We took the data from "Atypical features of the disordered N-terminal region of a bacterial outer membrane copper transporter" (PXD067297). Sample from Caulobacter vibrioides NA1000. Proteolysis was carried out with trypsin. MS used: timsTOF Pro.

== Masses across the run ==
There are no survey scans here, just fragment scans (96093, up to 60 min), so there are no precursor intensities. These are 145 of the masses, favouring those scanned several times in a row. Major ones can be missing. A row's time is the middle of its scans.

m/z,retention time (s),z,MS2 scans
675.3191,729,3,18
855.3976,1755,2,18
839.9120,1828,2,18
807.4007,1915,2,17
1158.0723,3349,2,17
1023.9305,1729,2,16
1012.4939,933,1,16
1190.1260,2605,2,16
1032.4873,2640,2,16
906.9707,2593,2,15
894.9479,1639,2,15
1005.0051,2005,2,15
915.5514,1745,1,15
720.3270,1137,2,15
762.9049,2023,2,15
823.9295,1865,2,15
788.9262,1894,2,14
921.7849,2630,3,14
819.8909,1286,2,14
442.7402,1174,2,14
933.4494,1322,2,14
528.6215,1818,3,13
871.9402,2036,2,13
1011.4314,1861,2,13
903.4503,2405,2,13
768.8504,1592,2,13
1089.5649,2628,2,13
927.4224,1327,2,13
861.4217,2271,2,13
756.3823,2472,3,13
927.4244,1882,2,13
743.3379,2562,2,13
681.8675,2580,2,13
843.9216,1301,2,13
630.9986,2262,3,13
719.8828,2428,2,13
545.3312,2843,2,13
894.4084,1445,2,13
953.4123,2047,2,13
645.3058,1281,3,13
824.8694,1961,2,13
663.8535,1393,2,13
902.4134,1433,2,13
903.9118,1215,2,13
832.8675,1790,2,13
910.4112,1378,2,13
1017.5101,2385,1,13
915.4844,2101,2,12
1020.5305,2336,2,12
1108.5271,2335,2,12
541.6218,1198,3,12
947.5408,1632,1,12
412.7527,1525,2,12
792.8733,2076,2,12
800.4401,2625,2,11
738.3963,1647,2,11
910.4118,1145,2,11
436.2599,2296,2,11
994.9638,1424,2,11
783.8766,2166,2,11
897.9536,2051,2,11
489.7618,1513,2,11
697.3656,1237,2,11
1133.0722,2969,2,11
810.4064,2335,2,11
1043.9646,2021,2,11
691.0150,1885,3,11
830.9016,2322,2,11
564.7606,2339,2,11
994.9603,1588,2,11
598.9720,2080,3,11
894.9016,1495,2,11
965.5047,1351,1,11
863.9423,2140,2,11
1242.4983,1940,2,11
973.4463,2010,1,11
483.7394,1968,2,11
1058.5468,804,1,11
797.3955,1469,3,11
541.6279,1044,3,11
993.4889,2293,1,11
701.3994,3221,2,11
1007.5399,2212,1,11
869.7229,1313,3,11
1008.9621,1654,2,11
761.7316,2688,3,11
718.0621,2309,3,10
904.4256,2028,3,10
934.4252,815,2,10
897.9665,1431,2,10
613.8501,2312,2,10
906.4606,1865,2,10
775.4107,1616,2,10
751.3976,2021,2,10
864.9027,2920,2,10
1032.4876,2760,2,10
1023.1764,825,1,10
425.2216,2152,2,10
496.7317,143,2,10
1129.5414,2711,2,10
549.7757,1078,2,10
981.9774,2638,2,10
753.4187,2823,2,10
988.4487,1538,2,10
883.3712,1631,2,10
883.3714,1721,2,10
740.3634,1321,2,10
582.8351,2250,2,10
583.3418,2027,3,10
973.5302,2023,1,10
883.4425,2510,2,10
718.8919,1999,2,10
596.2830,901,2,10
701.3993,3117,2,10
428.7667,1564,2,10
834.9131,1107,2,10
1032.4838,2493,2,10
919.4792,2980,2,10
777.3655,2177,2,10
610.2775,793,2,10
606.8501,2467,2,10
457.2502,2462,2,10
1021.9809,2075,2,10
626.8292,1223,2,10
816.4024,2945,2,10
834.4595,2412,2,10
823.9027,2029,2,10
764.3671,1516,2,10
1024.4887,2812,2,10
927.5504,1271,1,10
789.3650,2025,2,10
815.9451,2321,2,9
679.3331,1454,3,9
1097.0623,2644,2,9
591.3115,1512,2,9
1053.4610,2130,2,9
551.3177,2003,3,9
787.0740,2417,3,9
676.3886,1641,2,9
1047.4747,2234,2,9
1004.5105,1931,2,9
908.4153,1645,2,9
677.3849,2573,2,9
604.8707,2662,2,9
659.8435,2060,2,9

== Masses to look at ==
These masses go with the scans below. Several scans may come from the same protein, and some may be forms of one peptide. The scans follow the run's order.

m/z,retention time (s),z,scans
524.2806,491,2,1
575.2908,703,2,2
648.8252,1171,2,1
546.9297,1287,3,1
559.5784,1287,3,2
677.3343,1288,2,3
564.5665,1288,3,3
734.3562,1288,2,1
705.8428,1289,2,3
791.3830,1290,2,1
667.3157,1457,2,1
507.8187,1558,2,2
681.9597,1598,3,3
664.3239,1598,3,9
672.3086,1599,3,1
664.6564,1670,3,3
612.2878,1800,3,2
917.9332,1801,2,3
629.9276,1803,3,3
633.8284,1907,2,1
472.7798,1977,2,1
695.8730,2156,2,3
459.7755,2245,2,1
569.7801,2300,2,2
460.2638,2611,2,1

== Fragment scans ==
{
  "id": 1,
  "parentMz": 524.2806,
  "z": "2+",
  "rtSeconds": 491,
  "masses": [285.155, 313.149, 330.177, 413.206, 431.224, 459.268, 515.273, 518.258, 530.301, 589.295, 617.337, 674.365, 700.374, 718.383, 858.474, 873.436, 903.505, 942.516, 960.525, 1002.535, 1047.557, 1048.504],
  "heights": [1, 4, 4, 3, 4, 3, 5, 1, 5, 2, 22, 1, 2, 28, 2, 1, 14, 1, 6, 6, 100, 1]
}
Fragment ions: {"internal GNL": 285.16, "b3-NH3+": 313.15, "b3+": 330.18, "b4+": 431.22, "y4+": 459.27, "parent-H2O++": 515.27, "b5+": 518.26, "y5+": 530.30, "b6+": 589.30, "y6+": 617.34, "y7-H2O+": 700.37, "y7+": 718.38, "b9+": 873.44, "y8+": 903.51, "y9-H2O+": 942.52, "y9+": 960.53, "parent+": 1047.56}
Hits:
#1 SGK[+57.0215]TSAGNLR [good, 90%]
Source protein: Cold shock protein (cspC, D9HP82)

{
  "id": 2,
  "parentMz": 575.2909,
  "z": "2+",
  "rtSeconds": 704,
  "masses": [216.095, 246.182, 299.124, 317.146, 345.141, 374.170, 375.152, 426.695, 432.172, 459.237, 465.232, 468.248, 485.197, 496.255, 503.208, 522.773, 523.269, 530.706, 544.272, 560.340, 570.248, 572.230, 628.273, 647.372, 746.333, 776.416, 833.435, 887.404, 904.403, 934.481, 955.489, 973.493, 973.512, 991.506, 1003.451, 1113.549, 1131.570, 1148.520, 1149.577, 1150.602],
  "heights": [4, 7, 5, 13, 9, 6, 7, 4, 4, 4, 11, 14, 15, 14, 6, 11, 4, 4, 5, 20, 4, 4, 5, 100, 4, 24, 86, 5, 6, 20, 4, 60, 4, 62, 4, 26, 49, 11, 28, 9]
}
Fragment ions: {"b3+": 216.10, "y2+": 246.18, "b4+": 317.15, "internal GTGE": 345.14, "b5+": 374.17, "internal TGES": 375.15, "y10-NH3++": 459.24, "b6-H2O+": 485.20, "y11++": 496.26, "b6+": 503.21, "y12-H2O++": 522.77, "y12-NH3++": 523.27, "y6+": 560.34, "b7-H2O+": 572.23, "y7+": 647.37, "y8+": 776.42, "y9+": 833.44, "b11+": 904.40, "y10+": 934.48, "y11-H2O+": 973.49, "y11+": 991.51, "parent+": 1149.58}
Hits:
#1 SAGTGESGTGVVK [firm, 99%]
Source protein: Cold shock protein (cspC, D9HP82)

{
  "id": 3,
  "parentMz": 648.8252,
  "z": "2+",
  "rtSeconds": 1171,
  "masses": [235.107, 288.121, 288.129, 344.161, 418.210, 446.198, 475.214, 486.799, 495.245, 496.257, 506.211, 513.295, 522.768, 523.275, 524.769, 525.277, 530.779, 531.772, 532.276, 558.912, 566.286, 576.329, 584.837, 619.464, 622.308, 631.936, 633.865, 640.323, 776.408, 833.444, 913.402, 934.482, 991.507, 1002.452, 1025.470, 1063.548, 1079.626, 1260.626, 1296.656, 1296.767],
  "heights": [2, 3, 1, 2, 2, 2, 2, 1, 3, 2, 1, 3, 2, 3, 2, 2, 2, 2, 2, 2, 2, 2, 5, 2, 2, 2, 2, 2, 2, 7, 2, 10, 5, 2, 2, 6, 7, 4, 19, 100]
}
Against scan 2, this peptide measures about 147.07 Da heavier. Shared peaks include scan 2's y8+, y9+, y10+, y11+ and y11++.
Fragment ions: {"b2+": 235.11, "b3-H2O+": 288.13, "b5-H2O+": 446.20, "y11++": 496.26, "y12-H2O++": 522.77, "y12++": 531.77, "y12++ isotope": 532.28, "y13-H2O++": 566.29, "parent-NH3++": 640.32, "y8+": 776.41, "y9+": 833.44, "y10+": 934.48, "y11+": 991.51}
Hits:
#1 FSAGTGESGTGVVK [good, 90%]
Source protein: Cold shock protein (cspC, D9HP82)

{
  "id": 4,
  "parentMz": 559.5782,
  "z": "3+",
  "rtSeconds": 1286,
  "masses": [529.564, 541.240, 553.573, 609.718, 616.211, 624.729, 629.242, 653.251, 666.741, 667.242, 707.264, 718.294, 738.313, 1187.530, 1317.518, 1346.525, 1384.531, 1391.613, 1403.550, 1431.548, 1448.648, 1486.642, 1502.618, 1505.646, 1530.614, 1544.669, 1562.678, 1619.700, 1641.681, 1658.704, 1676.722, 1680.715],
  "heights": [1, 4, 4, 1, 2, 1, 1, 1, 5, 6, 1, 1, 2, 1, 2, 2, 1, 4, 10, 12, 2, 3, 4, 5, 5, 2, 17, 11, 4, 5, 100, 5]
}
Fragment ions: {"parent-H2O+++": 553.57, "y13+": 1187.53, "y15+": 1391.61, "a18+": 1403.55, "b18+": 1431.55, "y16+": 1448.65, "a19+": 1502.62, "y17+": 1505.65, "b19+": 1530.61, "y18-H2O+": 1544.67, "y18+": 1562.68, "y19+": 1619.70, "parent+": 1676.72}
Hits:
#1 GGGGGGFSAGTGESGTGVVK, carrying a calcium ion in place of two protons (+37.947 Da) at an undetermined site [tentative, 40%]
Source protein: Cold shock protein (cspC, D9HP82), if the peptide is right

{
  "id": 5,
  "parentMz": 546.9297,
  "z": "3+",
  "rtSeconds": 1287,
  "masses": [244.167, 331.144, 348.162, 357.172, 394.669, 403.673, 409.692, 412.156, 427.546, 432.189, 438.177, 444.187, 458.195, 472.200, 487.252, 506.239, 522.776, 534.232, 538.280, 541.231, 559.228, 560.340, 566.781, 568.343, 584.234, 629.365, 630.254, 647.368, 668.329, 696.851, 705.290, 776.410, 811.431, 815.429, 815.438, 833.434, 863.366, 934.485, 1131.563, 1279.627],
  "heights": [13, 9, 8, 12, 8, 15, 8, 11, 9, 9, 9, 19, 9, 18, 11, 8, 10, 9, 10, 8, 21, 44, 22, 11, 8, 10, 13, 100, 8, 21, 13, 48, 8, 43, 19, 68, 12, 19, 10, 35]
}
Relative to scan 3, this peptide measures about 342.13 Da heavier. Shared peaks include scan 3's y8+, y9+ and y10+.
Fragment ions: {"b7-H2O+": 472.20, "y11-H2O++": 487.25, "y12-H2O++": 522.78, "b8-H2O+": 559.23, "y6+": 560.34, "y13-NH3++": 566.78, "y7-H2O+": 629.37, "b9-H2O+": 630.25, "y7+": 647.37, "y15-H2O++": 668.33, "y16-H2O++": 696.85, "b10+": 705.29, "y8+": 776.41, "y9-H2O+": 815.43, "y9+": 833.43, "b12+": 863.37, "y10+": 934.49, "y13-H2O+": 1131.56, "y14-NH3+": 1279.63}
Hits:
#1 GGGGGGFSAGTGESGTGVVK [good, 90%]
Source protein: Cold shock protein (cspC, D9HP82)

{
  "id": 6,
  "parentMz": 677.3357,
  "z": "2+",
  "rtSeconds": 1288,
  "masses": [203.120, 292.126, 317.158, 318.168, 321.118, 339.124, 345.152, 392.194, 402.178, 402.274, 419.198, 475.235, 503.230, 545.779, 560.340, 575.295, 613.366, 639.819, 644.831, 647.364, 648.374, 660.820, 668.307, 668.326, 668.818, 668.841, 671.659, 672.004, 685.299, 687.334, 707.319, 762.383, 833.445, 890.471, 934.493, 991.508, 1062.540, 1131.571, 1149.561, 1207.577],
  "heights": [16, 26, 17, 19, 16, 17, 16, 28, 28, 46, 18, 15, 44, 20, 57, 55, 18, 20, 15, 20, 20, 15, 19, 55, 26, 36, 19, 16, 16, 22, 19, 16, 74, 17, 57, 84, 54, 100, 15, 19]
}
Against scan 3, this peptide measures about 57.02 Da heavier. Shared peaks include that scan's y9+, y10+ and y11+. Shifted by that mass: scan 3's b2+ to 292.13 (b3+ here).
Fragment ions: {"b3+": 292.13, "b4-H2O+": 345.15, "b5-H2O+": 402.18, "y4+": 402.27, "b6-H2O+": 503.23, "y6+": 560.34, "y13++": 575.30, "y14-H2O++": 639.82, "y7+": 647.36, "parent-H2O++": 668.33, "parent-NH3++": 668.82, "y9+": 833.45, "y10+": 934.49, "y11+": 991.51, "y12+": 1062.54, "y13-H2O+": 1131.57, "y13+": 1149.56, "b14+": 1207.58}
Hits:
#1 GFSAGTGESGTGVVK [firm, 99%]
Source protein: Cold shock protein (cspC, D9HP82)

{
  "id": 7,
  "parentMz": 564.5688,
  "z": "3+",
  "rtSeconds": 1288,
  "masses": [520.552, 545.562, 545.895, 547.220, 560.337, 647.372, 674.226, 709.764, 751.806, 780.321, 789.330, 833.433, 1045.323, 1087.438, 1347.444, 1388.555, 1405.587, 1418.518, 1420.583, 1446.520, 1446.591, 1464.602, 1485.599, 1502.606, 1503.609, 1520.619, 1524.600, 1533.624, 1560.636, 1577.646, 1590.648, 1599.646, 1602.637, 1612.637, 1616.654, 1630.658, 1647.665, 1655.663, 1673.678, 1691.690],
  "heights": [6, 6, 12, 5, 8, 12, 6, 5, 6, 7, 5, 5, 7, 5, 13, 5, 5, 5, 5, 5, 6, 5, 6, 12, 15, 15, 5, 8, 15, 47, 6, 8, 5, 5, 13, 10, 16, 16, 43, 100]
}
Fragment ions: {"y19+++": 545.56, "y19+++ isotope": 545.90, "y6+": 560.34, "y7+": 647.37, "y17-H2O++": 751.81, "y18-H2O++": 780.32, "y18++": 789.33, "b13+": 1045.32, "b17+": 1347.44, "y15-H2O+": 1388.56, "a18+": 1418.52, "b18+": 1446.52, "y16-NH3+": 1446.59, "y17-H2O+": 1502.61, "y17-NH3+": 1503.61, "y17+": 1520.62, "y18-NH3+": 1560.64, "y18+": 1577.65, "y19-H2O+": 1616.65, "parent+": 1691.69}
Hits:
#1 GGGGGGFSAGTGESGTGVVK with an iron(III) ion in place of three protons (+52.911 Da); the site is not settled [speculative, 30%]
Source protein: Cold shock protein (cspC, D9HP82), if the peptide is right

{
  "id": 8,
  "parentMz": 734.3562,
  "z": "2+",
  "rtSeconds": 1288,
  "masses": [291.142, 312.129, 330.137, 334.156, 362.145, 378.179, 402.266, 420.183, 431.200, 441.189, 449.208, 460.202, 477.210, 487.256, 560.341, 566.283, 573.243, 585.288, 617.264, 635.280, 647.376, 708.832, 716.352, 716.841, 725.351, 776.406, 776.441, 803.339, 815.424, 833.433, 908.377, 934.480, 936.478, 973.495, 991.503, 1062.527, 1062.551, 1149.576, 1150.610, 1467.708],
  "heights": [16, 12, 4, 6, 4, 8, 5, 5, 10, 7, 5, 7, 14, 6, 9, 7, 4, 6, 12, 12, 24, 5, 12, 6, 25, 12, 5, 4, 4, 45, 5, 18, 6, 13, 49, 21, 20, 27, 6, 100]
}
Against scan 6, the neutral mass is about 114.04 Da heavier. Recurring here: that scan's y4+, y6+, y7+, y9+, y10+, y11+, y12+ and y13+.
Fragment ions: {"y4+": 402.27, "b6+": 477.21, "y11-H2O++": 487.26, "y6+": 560.34, "y13-H2O++": 566.28, "b8-H2O+": 617.26, "b8+": 635.28, "y7+": 647.38, "parent-H2O++": 725.35, "y8+": 776.41, "b10-H2O+": 803.34, "y9-H2O+": 815.42, "y9+": 833.43, "b11+": 908.38, "y10+": 934.48, "y11-H2O+": 973.50, "y11+": 991.50, "y12+": 1062.55, "y13+": 1149.58, "parent+": 1467.71}
Hits:
#1 GGGFSAGTGESGTGVVK [firm, 99%]
Source protein: Cold shock protein (cspC, D9HP82)

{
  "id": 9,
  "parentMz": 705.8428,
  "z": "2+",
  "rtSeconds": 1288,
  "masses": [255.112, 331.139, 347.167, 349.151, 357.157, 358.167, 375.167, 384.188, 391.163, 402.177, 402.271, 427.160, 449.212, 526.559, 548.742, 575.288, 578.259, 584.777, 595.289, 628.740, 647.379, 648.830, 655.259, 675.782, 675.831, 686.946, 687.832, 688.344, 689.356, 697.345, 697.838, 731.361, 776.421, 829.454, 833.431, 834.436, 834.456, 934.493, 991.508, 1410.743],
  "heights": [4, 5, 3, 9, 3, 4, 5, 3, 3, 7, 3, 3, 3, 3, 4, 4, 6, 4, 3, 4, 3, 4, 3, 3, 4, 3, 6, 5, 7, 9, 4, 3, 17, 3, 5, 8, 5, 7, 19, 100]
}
Relative to scan 6, this peptide measures about 57.01 Da heavier. The peaks in common include scan 6's y4+, y7+, y9+, y10+, y11+ and y13++.
Fragment ions: {"b4-H2O+": 331.14, "b4+": 349.15, "b5-H2O+": 402.18, "y4+": 402.27, "y13++": 575.29, "b7+": 578.26, "y7+": 647.38, "y14++": 648.83, "parent-NH3++": 697.35, "y8+": 776.42, "y9+": 833.43, "y10+": 934.49, "y11+": 991.51}
Hits:
#1 GGFSAGTGESGTGVVK [firm, 99%]
Source protein: Cold shock protein (cspC, D9HP82)

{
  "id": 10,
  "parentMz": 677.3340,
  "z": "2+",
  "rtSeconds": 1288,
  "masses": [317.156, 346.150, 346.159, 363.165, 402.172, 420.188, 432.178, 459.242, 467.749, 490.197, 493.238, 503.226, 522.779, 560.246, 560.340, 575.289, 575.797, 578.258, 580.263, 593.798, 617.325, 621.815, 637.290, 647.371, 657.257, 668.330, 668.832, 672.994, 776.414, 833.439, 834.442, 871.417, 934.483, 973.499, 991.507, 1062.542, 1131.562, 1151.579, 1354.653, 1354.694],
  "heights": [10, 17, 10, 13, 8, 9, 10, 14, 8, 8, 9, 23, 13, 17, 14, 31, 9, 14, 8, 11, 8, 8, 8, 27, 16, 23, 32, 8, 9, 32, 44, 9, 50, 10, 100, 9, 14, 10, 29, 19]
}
The same precursor as scan 6 and at about the same time. Shared peaks include that scan's y6+, y7+, y9+, y10+, y11+, y12+ and y13++.
Fragment ions: {"b4+": 363.17, "b5-H2O+": 402.17, "b5+": 420.19, "y10++": 467.75, "b6-H2O+": 503.23, "b7-H2O+": 560.25, "y6+": 560.34, "y13++": 575.29, "b7+": 578.26, "y7+": 647.37, "parent-H2O++": 668.33, "parent-H2O++ isotope": 668.83, "y8+": 776.41, "y9+": 833.44, "y10+": 934.48, "y11-H2O+": 973.50, "y11+": 991.51, "y12+": 1062.54, "y13-H2O+": 1131.56}
Hits:
#1 GFSAGTGESGTGVVK [firm, 99%]
Source protein: Cold shock protein (cspC, D9HP82)

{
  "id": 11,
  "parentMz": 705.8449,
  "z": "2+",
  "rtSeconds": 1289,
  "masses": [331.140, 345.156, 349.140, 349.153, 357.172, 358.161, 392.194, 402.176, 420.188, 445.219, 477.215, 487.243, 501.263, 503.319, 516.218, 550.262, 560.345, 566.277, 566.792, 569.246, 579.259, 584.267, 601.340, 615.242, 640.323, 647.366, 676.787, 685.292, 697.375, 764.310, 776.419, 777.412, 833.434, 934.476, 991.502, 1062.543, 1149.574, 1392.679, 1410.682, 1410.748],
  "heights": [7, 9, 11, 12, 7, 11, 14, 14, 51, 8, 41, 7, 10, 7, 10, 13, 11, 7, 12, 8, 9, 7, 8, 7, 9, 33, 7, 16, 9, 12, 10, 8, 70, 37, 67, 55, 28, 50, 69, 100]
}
Same precursor as scan 9 and at about the same time. Shared peaks include scan 9's b4+, y7+, y8+, y9+, y10+ and y11+.
Fragment ions: {"b4-H2O+": 331.14, "b4+": 349.15, "a5+": 392.19, "b5-H2O+": 402.18, "b5+": 420.19, "b6+": 477.22, "y11-H2O++": 487.24, "y5+": 503.32, "y6+": 560.35, "y13-H2O++": 566.28, "y14-NH3++": 640.32, "y7+": 647.37, "b9+": 764.31, "y8+": 776.42, "y9+": 833.43, "y10+": 934.48, "y11+": 991.50, "y12+": 1062.54, "y13+": 1149.57, "parent+": 1410.68}
Hits:
#1 GGFSAGTGESGTGVVK [firm, 99%]
Source protein: Cold shock protein (cspC, D9HP82)

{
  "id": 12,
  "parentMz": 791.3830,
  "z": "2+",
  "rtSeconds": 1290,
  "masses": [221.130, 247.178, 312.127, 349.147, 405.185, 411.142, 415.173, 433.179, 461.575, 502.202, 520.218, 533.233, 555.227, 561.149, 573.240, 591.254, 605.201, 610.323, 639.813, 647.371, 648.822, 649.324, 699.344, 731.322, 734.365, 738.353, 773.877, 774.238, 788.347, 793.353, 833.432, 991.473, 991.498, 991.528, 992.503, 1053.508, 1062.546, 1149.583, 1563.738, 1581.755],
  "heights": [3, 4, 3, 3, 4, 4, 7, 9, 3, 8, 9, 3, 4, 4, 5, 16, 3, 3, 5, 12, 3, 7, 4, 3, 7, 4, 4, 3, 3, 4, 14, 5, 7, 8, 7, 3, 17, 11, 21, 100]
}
Against scan 8, this peptide measures about 114.05 Da heavier. Recurring here: that scan's y7+, y9+, y11+, y12+ and y13+. Shifted by that mass: scan 8's b6+ to 591.25 (b8+ here).
Fragment ions: {"a6+": 405.19, "b6-H2O+": 415.17, "b6+": 433.18, "b7-H2O+": 502.20, "b7+": 520.22, "b8-H2O+": 573.24, "b8+": 591.25, "y14-H2O++": 639.81, "y7+": 647.37, "y14++": 648.82, "b10-H2O+": 731.32, "y17++": 734.37, "b11-H2O+": 788.35, "y9+": 833.43, "y11+": 991.50, "y11+ isotope": 992.50, "y12+": 1062.55, "y13+": 1149.58, "parent+": 1581.76}
Hits:
#1 GGGGGFSAGTGESGTGVVK [good, 90%]
Source protein: Cold shock protein (cspC, D9HP82)

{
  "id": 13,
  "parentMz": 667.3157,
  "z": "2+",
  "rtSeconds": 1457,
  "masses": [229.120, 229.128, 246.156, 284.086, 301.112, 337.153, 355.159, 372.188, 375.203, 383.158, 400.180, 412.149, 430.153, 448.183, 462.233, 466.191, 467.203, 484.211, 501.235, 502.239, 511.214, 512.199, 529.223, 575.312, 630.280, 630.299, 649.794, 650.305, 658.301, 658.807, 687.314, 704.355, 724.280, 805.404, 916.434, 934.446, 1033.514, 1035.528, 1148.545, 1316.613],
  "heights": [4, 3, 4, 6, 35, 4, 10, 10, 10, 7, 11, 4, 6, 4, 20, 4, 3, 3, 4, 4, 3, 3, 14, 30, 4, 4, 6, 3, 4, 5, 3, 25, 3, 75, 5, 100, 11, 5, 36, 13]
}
Fragment ions: {"internal VE": 229.12, "y2-NH3+": 229.13, "y2+": 246.16, "b3-NH3+": 284.09, "b3+": 301.11, "a4+": 372.19, "y3+": 375.20, "b4-NH3+": 383.16, "b4+": 400.18, "y4+": 462.23, "b5-H2O+": 511.21, "b5-NH3+": 512.20, "b5+": 529.22, "y5+": 575.31, "b6+": 630.28, "y11-NH3++": 630.30, "parent-H2O++": 658.30, "parent-NH3++": 658.81, "y6+": 704.36, "y7+": 805.40, "y8-H2O+": 916.43, "y8+": 934.45, "y9+": 1033.51, "y10+": 1148.55}
Hits:
#1 GQDVETELSEAR [firm, 99%]
Source protein: Ribosomal RNA small subunit methyltransferase G (rsmG, B8GW32)

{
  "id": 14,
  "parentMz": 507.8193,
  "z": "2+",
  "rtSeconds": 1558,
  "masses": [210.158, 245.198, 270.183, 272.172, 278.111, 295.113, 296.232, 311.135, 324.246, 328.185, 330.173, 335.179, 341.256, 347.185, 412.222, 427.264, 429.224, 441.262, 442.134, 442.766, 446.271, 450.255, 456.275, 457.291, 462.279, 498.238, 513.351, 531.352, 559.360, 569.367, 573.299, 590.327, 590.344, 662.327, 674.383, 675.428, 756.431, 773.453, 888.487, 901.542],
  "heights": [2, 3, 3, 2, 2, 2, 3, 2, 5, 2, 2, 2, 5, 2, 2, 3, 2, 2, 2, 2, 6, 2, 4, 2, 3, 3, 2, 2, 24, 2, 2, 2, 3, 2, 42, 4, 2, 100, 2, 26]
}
Fragment ions: {"internal VDI": 328.19, "y3-NH3+": 330.17, "b3+": 341.26, "y8-NH3++": 442.77, "y4+": 446.27, "b4+": 456.28, "y5+": 559.36, "b5+": 569.37, "y6+": 674.38, "y7-NH3+": 756.43, "y7+": 773.45, "y8+": 901.54}
Hits:
#1 LKVDIVTAR [firm, 99%]
Source protein: Ribosomal RNA small subunit methyltransferase G (rsmG, B8GW32)

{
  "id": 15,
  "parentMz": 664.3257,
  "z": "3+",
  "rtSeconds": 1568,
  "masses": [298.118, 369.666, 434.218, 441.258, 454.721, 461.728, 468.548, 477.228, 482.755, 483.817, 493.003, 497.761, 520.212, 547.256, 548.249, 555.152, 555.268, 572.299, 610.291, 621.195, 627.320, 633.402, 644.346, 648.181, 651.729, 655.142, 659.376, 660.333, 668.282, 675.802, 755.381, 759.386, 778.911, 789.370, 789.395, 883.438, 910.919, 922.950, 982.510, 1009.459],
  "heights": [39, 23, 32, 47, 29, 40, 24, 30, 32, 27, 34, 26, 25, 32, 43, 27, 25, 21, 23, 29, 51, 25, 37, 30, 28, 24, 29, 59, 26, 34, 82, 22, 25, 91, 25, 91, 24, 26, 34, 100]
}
Fragment ions: {"b4+": 441.26, "b9-H2O++": 482.76, "y4+": 547.26, "b6-NH3+": 610.29, "b6+": 627.32, "y5+": 660.33, "b7+": 755.38, "y6+": 789.37, "b8+": 883.44, "b9+": 982.51, "y8+": 1009.46}
Hits:
#1 RGLNEGQQVGYELEQDR [firm, 99%]
Source protein: Cold shock protein (cspC, D9HP82)

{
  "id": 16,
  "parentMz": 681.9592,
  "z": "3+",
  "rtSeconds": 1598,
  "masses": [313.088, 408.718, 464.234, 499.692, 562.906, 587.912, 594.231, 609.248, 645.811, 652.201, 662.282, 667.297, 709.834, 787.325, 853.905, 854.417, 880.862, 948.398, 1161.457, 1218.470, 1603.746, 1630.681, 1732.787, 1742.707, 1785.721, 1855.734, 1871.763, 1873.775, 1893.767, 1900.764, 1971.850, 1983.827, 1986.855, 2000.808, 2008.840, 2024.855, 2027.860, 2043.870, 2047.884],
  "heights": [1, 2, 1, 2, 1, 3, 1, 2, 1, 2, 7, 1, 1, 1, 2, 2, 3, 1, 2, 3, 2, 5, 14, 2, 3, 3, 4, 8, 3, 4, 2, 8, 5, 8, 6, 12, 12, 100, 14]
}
Fragment ions: {"y6++": 408.72, "y7++": 499.69, "y12++": 787.33, "y8+": 1161.46, "y9+": 1218.47, "y13+": 1630.68, "y14-NH3+": 1742.71, "y15-H2O+": 1855.73, "y15+": 1873.78, "y16+": 1986.86, "parent+": 2043.87}
Hits:
#1 GLNEGQQVGYELEQDRR and an iron(III) ion in place of three protons (+52.911 Da), position not fixed by the fragments [tentative, 40%]
Source protein: Cold shock protein (cspC, D9HP82), if the peptide is right

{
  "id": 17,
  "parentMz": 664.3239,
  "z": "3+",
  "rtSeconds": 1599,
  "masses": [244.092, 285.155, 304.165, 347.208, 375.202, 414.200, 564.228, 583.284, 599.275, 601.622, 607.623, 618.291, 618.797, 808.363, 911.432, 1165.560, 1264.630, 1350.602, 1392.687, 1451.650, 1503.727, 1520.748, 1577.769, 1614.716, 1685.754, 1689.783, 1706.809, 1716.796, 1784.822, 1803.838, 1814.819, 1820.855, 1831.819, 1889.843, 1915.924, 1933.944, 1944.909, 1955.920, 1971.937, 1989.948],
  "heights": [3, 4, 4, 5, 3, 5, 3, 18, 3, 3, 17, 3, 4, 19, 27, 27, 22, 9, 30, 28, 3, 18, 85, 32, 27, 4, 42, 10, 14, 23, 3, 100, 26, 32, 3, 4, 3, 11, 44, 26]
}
Fragment ions: {"internal NE": 244.09, "b3+": 285.16, "b4+": 414.20, "y9++": 583.28, "b6+": 599.28, "y15+++": 607.62, "y9+": 1165.56, "y10+": 1264.63, "y11+": 1392.69, "y12-NH3+": 1503.73, "y12+": 1520.75, "y13+": 1577.77, "y14-NH3+": 1689.78, "y14+": 1706.81, "y15-NH3+": 1803.84, "y15+": 1820.86, "y16-H2O+": 1915.92, "y16+": 1933.94}
Hits:
#1 GLNEGQQVGYELEQDRR [firm, 99%]
Source protein: Cold shock protein (cspC, D9HP82)
Likely also present: VGFAYTDTDRENYNPAR, charge 3, m/z 663.64; its peaks: b3+ 304.17, b4+ 375.20, y11+ 1350.60, y12+ 1451.65, y13+ 1614.72, y14+ 1685.75, y16+ 1889.84

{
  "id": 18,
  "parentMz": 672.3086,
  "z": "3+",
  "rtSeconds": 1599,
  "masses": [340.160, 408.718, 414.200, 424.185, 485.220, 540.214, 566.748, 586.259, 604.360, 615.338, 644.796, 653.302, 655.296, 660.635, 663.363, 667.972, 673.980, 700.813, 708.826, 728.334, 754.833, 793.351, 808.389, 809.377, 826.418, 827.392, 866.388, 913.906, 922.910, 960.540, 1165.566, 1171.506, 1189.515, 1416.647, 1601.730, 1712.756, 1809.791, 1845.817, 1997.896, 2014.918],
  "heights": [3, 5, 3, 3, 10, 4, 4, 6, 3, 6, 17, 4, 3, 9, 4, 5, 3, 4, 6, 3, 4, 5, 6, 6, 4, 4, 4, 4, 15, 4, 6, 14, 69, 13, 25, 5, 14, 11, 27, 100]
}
Relative to scan 17, this peptide measures about 23.95 Da heavier. Shared peaks include scan 17's b4+. Moved by the same mass: that scan's y9+ to 1189.52, y11+ to 1416.65, y13+ to 1601.73.
Fragment ions: {"y6++": 408.72, "b4+": 414.20, "y7++": 485.22, "y8++": 566.75, "y9-H2O++": 586.26, "y10++": 644.80, "y16+++": 653.30, "y11++": 708.83, "b8-H2O+": 808.39, "b8-NH3+": 809.38, "b8+": 826.42, "b9-NH3+": 866.39, "y15-H2O++": 913.91, "y15++": 922.91, "y9-H2O+": 1171.51, "y9+": 1189.52, "y11+": 1416.65, "y13+": 1601.73, "y14-H2O+": 1712.76, "parent+": 2014.92}
Hits:
#1 GLNEGQQVGYELEQDRR plus an aluminium ion in place of three protons (+23.958 Da), site not determined [good, 90%]
Source protein: Cold shock protein (cspC, D9HP82)

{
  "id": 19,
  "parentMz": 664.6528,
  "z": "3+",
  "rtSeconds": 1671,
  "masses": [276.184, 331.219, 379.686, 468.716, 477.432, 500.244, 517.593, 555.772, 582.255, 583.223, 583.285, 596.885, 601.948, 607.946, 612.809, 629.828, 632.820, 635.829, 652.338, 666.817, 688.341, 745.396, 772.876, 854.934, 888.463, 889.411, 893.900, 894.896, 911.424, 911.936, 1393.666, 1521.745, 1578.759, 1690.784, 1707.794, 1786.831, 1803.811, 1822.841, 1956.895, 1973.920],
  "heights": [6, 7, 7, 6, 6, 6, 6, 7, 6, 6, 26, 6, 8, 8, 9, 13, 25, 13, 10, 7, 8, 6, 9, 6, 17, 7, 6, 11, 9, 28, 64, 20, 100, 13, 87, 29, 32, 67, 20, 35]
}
Fragment ions: {"y2+": 331.22, "b6-NH3+": 582.26, "y9++": 583.29, "y10++": 632.82, "y11-H2O++": 688.34, "y15++": 911.42, "y11+": 1393.67, "y12+": 1521.75, "y13+": 1578.76, "y14-NH3+": 1690.78, "y14+": 1707.79, "y15-H2O+": 1803.81}
Hits:
#1 GLNEGQQ[+0.9840]VGYELEQDRR [tentative, 45%]
#2 GLNEGQ[+0.9840]QVGYELEQDRR [speculative, 35%]
#3 GLN[+0.9840]EGQQVGYELEQDRR [speculative, 15%]
Positional isomers that this scan does not fully resolve.
Source protein: Cold shock protein (cspC, D9HP82)

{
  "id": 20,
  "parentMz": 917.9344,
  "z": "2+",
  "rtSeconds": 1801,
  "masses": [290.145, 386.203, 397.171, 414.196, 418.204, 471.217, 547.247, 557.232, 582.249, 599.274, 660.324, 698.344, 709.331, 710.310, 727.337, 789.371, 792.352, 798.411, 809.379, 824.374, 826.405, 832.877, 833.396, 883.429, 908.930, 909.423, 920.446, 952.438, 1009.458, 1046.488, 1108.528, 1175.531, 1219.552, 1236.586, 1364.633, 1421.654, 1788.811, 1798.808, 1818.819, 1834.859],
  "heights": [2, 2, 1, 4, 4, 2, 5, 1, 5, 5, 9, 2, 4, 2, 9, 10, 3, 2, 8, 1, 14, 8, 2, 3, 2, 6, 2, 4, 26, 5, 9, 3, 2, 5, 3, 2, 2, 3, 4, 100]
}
Against scan 17, the neutral mass is about 156.10 Da lighter. Recurring here: scan 17's b4+ and b6+. Shifted by that mass: scan 17's y9+ to 1009.46 (y8+ here), y10+ to 1108.53 (y9+ here), y11+ to 1236.59 (y10+ here), y12+ to 1364.63 (y11+ here), y13+ to 1421.65 (y12+ here).
Fragment ions: {"y2+": 290.15, "a4+": 386.20, "b4-NH3+": 397.17, "b4+": 414.20, "y3+": 418.20, "b5+": 471.22, "y4+": 547.25, "b6-NH3+": 582.25, "b6+": 599.27, "y5+": 660.32, "b7-H2O+": 709.33, "b7-NH3+": 710.31, "b7+": 727.34, "y6+": 789.37, "a8+": 798.41, "b8-NH3+": 809.38, "y14-NH3++": 824.37, "b8+": 826.41, "y14++": 832.88, "b9+": 883.43, "parent-H2O++": 908.93, "parent-NH3++": 909.42, "y7+": 952.44, "y8+": 1009.46, "b10+": 1046.49, "y9+": 1108.53, "b11+": 1175.53, "y10-NH3+": 1219.55, "y10+": 1236.59, "y11+": 1364.63, "y12+": 1421.65, "parent+": 1834.86}
Hits:
#1 GLNEGQQVGYELEQDR [firm, 99%]
Source protein: Cold shock protein (cspC, D9HP82)

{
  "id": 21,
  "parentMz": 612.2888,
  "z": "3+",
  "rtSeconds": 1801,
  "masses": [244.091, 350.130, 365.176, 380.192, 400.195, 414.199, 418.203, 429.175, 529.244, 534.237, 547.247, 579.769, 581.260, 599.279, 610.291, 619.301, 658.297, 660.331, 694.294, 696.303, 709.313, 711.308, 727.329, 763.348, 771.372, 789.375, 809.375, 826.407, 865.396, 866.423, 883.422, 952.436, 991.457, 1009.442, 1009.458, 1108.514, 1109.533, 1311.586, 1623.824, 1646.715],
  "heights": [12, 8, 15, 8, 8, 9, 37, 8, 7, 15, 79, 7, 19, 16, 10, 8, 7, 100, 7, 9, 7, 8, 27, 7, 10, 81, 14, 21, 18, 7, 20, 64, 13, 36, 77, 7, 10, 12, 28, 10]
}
The same neutral mass as scan 20, at another charge and at about the same time. The peaks in common include that scan's b9+, y3+, y4+, y5+, y6+, y7+, y8+ and y9+.
Fragment ions: {"internal NE": 244.09, "y3-H2O+": 400.20, "b4+": 414.20, "y3+": 418.20, "internal NEGQ": 429.18, "y4+": 547.25, "b6+": 599.28, "y5+": 660.33, "b7+": 727.33, "y6+": 789.38, "b8-NH3+": 809.38, "b8+": 826.41, "b9+": 883.42, "y7+": 952.44, "y8-H2O+": 991.46, "y8+": 1009.46, "y9+": 1108.51}
Hits:
#1 GLNEGQQVGYELEQDR [firm, 99%]
Source protein: Cold shock protein (cspC, D9HP82)

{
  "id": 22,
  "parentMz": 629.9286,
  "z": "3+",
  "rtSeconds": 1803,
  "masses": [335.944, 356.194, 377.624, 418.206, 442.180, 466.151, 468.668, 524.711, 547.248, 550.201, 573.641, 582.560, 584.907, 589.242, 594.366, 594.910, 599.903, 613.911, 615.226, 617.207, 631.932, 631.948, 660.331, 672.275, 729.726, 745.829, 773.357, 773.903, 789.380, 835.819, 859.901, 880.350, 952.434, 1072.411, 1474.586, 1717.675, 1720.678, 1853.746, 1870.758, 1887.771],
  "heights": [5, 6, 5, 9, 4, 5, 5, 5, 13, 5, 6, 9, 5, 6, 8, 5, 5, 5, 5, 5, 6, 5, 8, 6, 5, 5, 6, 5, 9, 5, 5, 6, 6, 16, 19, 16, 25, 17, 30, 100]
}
Fragment ions: -
Hits: unidentified

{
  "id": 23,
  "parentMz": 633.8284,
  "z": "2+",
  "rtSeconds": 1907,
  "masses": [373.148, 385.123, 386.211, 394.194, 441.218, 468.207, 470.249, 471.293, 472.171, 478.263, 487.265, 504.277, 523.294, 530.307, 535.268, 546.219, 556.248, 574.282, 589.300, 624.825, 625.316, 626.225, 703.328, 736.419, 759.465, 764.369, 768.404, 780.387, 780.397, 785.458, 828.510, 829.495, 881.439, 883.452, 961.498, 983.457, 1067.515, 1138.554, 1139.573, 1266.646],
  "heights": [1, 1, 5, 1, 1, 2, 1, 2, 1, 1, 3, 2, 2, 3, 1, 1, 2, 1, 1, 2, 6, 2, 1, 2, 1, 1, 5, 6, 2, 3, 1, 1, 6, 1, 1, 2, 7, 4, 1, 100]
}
Fragment ions: {"y7++": 441.22, "b4+": 487.27, "y4+": 504.28, "parent-H2O++": 624.83, "parent-NH3++": 625.32, "y6+": 780.39, "y7+": 881.44, "y8+": 1067.52, "y9+": 1138.55, "parent+": 1266.65}
Hits:
#1 KAWTFESELR [firm, 99%]
Source protein: Ribosomal RNA small subunit methyltransferase G (rsmG, B8GW32)

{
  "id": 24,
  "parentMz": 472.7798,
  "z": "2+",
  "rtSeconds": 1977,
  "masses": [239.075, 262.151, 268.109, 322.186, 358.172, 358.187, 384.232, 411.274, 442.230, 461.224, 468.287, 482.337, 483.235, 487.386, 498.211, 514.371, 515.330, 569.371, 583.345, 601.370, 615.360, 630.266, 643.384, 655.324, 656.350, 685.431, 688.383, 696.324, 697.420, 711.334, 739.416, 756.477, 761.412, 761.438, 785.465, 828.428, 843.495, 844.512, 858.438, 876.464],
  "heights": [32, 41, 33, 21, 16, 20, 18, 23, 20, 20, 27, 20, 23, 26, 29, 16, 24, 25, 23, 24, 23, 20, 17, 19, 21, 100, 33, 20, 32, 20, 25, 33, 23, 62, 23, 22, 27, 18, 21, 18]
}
Fragment ions: {"y4+": 514.37, "y6+": 685.43, "y7+": 756.48, "y8+": 843.50}
Hits:
#1 TSAGNLRIL [firm, 99%]
Source protein: Cold shock protein (cspC, D9HP82)

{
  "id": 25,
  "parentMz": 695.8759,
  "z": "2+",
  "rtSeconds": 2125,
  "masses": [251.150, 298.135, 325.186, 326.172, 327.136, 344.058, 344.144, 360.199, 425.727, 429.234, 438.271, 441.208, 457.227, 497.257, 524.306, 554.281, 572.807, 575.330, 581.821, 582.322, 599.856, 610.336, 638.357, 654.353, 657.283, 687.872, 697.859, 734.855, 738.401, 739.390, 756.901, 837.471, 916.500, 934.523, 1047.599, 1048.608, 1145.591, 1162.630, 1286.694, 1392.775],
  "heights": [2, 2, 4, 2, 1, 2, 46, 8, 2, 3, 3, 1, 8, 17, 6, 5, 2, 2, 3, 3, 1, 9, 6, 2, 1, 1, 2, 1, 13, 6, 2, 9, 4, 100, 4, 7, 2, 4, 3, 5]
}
Fragment ions: {"internal IH": 251.15, "internal PVQ": 325.19, "internal DLP": 326.17, "b3+": 344.14, "y3+": 360.20, "a4+": 429.23, "internal LPVQ": 438.27, "b4+": 457.23, "y4+": 497.26, "y9++": 524.31, "b5+": 554.28, "y10-H2O++": 572.81, "internal PVQIH": 575.33, "y10++": 581.82, "y10++ isotope": 582.32, "y5+": 610.34, "y11++": 638.36, "y6+": 738.40, "y7+": 837.47, "y8+": 934.52, "y9+": 1047.60, "b10+": 1145.59, "y10+": 1162.63}
Hits:
#1 DLDLPVQIHNAR [firm, 99%]
Source protein: Ribosomal RNA small subunit methyltransferase G (rsmG, B8GW32)

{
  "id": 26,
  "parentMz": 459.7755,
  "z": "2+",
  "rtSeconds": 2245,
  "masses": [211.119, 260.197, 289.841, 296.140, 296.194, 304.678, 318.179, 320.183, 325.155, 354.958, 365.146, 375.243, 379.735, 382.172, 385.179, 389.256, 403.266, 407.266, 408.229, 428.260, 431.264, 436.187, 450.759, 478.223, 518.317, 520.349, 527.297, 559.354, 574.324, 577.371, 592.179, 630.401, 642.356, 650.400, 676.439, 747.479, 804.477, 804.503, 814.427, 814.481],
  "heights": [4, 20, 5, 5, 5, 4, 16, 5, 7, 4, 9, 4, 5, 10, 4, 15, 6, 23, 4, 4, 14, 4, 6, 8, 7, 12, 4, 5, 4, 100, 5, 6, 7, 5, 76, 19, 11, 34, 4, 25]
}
Fragment ions: {"y2+": 260.20, "internal GLF": 318.18, "b4-NH3+": 325.16, "b5-NH3+": 382.17, "y3-H2O+": 389.26, "y3+": 407.27, "internal GLFL": 431.26, "y4+": 520.35, "y5+": 577.37, "y6+": 676.44, "y7+": 747.48, "y8+": 804.50}
Hits:
#1 NGAVGLFLK [firm, 99%]
Source protein: Ribosomal RNA small subunit methyltransferase G (rsmG, B8GW32)

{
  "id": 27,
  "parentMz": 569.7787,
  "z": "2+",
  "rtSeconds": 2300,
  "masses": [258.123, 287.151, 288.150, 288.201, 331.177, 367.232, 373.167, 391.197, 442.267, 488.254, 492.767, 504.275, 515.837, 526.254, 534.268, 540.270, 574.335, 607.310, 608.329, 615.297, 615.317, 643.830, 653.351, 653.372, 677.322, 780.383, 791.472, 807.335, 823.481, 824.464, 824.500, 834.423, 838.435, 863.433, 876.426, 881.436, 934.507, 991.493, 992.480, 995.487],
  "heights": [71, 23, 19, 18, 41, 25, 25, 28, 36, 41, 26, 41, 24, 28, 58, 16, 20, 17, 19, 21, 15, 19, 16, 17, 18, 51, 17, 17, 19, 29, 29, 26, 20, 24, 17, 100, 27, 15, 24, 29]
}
Against scan 23, this peptide measures about 128.10 Da lighter. Shared peaks include that scan's y4+, y6+ and y7+.
Fragment ions: {"b2+": 258.12, "y2+": 288.20, "a3+": 331.18, "y4+": 504.28, "y8++": 534.27, "y5-H2O+": 615.32, "y6+": 780.38, "y7-H2O+": 863.43, "y7+": 881.44}
Hits:
#1 AWTFESELR [firm, 99%]
Source protein: Ribosomal RNA small subunit methyltransferase G (rsmG, B8GW32)

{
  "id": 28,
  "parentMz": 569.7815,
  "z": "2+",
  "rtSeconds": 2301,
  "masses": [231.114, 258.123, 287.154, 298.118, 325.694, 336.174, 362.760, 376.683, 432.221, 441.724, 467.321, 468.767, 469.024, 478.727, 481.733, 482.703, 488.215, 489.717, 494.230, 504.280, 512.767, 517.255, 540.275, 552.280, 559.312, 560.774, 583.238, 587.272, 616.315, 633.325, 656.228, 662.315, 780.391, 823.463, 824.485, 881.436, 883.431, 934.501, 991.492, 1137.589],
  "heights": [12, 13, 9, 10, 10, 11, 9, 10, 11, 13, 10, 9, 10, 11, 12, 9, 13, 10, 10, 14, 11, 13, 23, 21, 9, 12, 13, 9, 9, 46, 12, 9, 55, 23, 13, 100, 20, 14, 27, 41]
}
The same precursor as scan 27 and at about the same time. The peaks in common include that scan's b2+, y4+, y6+ and y7+.
Fragment ions: {"b2+": 258.12, "y7-H2O++": 432.22, "y4+": 504.28, "parent-H2O++": 560.77, "y5+": 633.33, "y6+": 780.39, "y7+": 881.44}
Hits:
#1 AWTFESELR [firm, 99%]
Source protein: Ribosomal RNA small subunit methyltransferase G (rsmG, B8GW32)

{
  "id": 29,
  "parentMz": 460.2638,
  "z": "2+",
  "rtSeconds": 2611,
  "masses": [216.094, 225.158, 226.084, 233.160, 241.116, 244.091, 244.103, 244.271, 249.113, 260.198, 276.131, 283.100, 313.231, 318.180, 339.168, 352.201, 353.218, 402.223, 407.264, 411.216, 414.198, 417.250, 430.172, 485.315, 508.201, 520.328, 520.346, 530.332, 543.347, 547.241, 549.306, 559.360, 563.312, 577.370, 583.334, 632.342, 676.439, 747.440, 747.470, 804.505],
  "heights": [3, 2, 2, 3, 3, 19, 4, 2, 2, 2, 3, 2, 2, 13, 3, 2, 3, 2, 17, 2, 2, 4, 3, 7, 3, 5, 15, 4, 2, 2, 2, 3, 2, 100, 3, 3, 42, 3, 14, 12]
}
Compared with scan 26, this peptide measures about 0.98 Da heavier. Shared peaks include scan 26's y2+, y3+, y4+, y5+, y6+, y7+ and y8+.
Fragment ions: {"a3+": 216.09, "b3-H2O+": 226.08, "b3+": 244.09, "y2+": 260.20, "internal GLF": 318.18, "y3+": 407.26, "internal VGLF": 417.25, "y4+": 520.35, "y5+": 577.37, "y6+": 676.44, "y7+": 747.47, "y8+": 804.51}
Hits:
#1 N[+0.9840]GAVGLFLK [firm, 99%]
Source protein: Ribosomal RNA small subunit methyltransferase G (rsmG, B8GW32)

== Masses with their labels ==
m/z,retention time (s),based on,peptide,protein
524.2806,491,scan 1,SGK[+57.0215]TSAGNLR,cspC
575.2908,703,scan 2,SAGTGESGTGVVK,cspC
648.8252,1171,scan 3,FSAGTGESGTGVVK,cspC
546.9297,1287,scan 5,GGGGGGFSAGTGESGTGVVK,cspC
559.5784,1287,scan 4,GGGGGGFSAGTGESGTGVVK + a calcium ion in place of two protons (+37.947 Da) (site open) (only a guess),"cspC, if the peptide is right"
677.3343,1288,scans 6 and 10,GFSAGTGESGTGVVK,cspC
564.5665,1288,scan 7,GGGGGGFSAGTGESGTGVVK + an iron(III) ion in place of three protons (+52.911 Da) (site open) (only a guess),"cspC, if the peptide is right"
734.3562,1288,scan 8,GGGFSAGTGESGTGVVK,cspC
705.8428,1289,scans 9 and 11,GGFSAGTGESGTGVVK,cspC
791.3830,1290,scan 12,GGGGGFSAGTGESGTGVVK,cspC
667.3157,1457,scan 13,GQDVETELSEAR,rsmG
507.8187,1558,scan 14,LKVDIVTAR,rsmG
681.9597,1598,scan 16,GLNEGQQVGYELEQDRR with an iron(III) ion in place of three protons (+52.911 Da); the site is not settled (only a guess),"cspC, if the peptide is right"
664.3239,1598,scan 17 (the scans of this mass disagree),GLNEGQQVGYELEQDRR,cspC
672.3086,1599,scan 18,GLNEGQQVGYELEQDRR + an aluminium ion in place of three protons (+23.958 Da) (site open),cspC
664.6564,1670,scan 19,GLNEGQQ[+0.9840]VGYELEQDRR (site uncertain),cspC
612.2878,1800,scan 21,GLNEGQQVGYELEQDR,cspC
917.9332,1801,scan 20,GLNEGQQVGYELEQDR,cspC
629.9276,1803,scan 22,unassigned,-
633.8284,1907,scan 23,KAWTFESELR,rsmG
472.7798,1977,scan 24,TSAGNLRIL,cspC
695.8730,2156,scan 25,DLDLPVQIHNAR,rsmG
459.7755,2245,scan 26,NGAVGLFLK,rsmG
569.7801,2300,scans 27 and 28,AWTFESELR,rsmG
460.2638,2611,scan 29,N[+0.9840]GAVGLFLK,rsmG

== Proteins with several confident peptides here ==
- Scans 1, 2, 3, 5, 6, 8, 9, 10, 11, 12, 15, 17, 18, 19, 20, 21 and 24: 12 peptides of Cold shock protein (cspC, D9HP82). These scans cover residues 95-114 and 147-176 of its 176 residues. Scans 4, 7 and 16 may belong here too.
- Scans 13, 14, 23, 25, 26, 27, 28 and 29: 6 peptides of Ribosomal RNA small subunit methyltransferase G (rsmG, B8GW32). These scans cover residues 123-134, 140-148 and 166-196 of its 216 residues.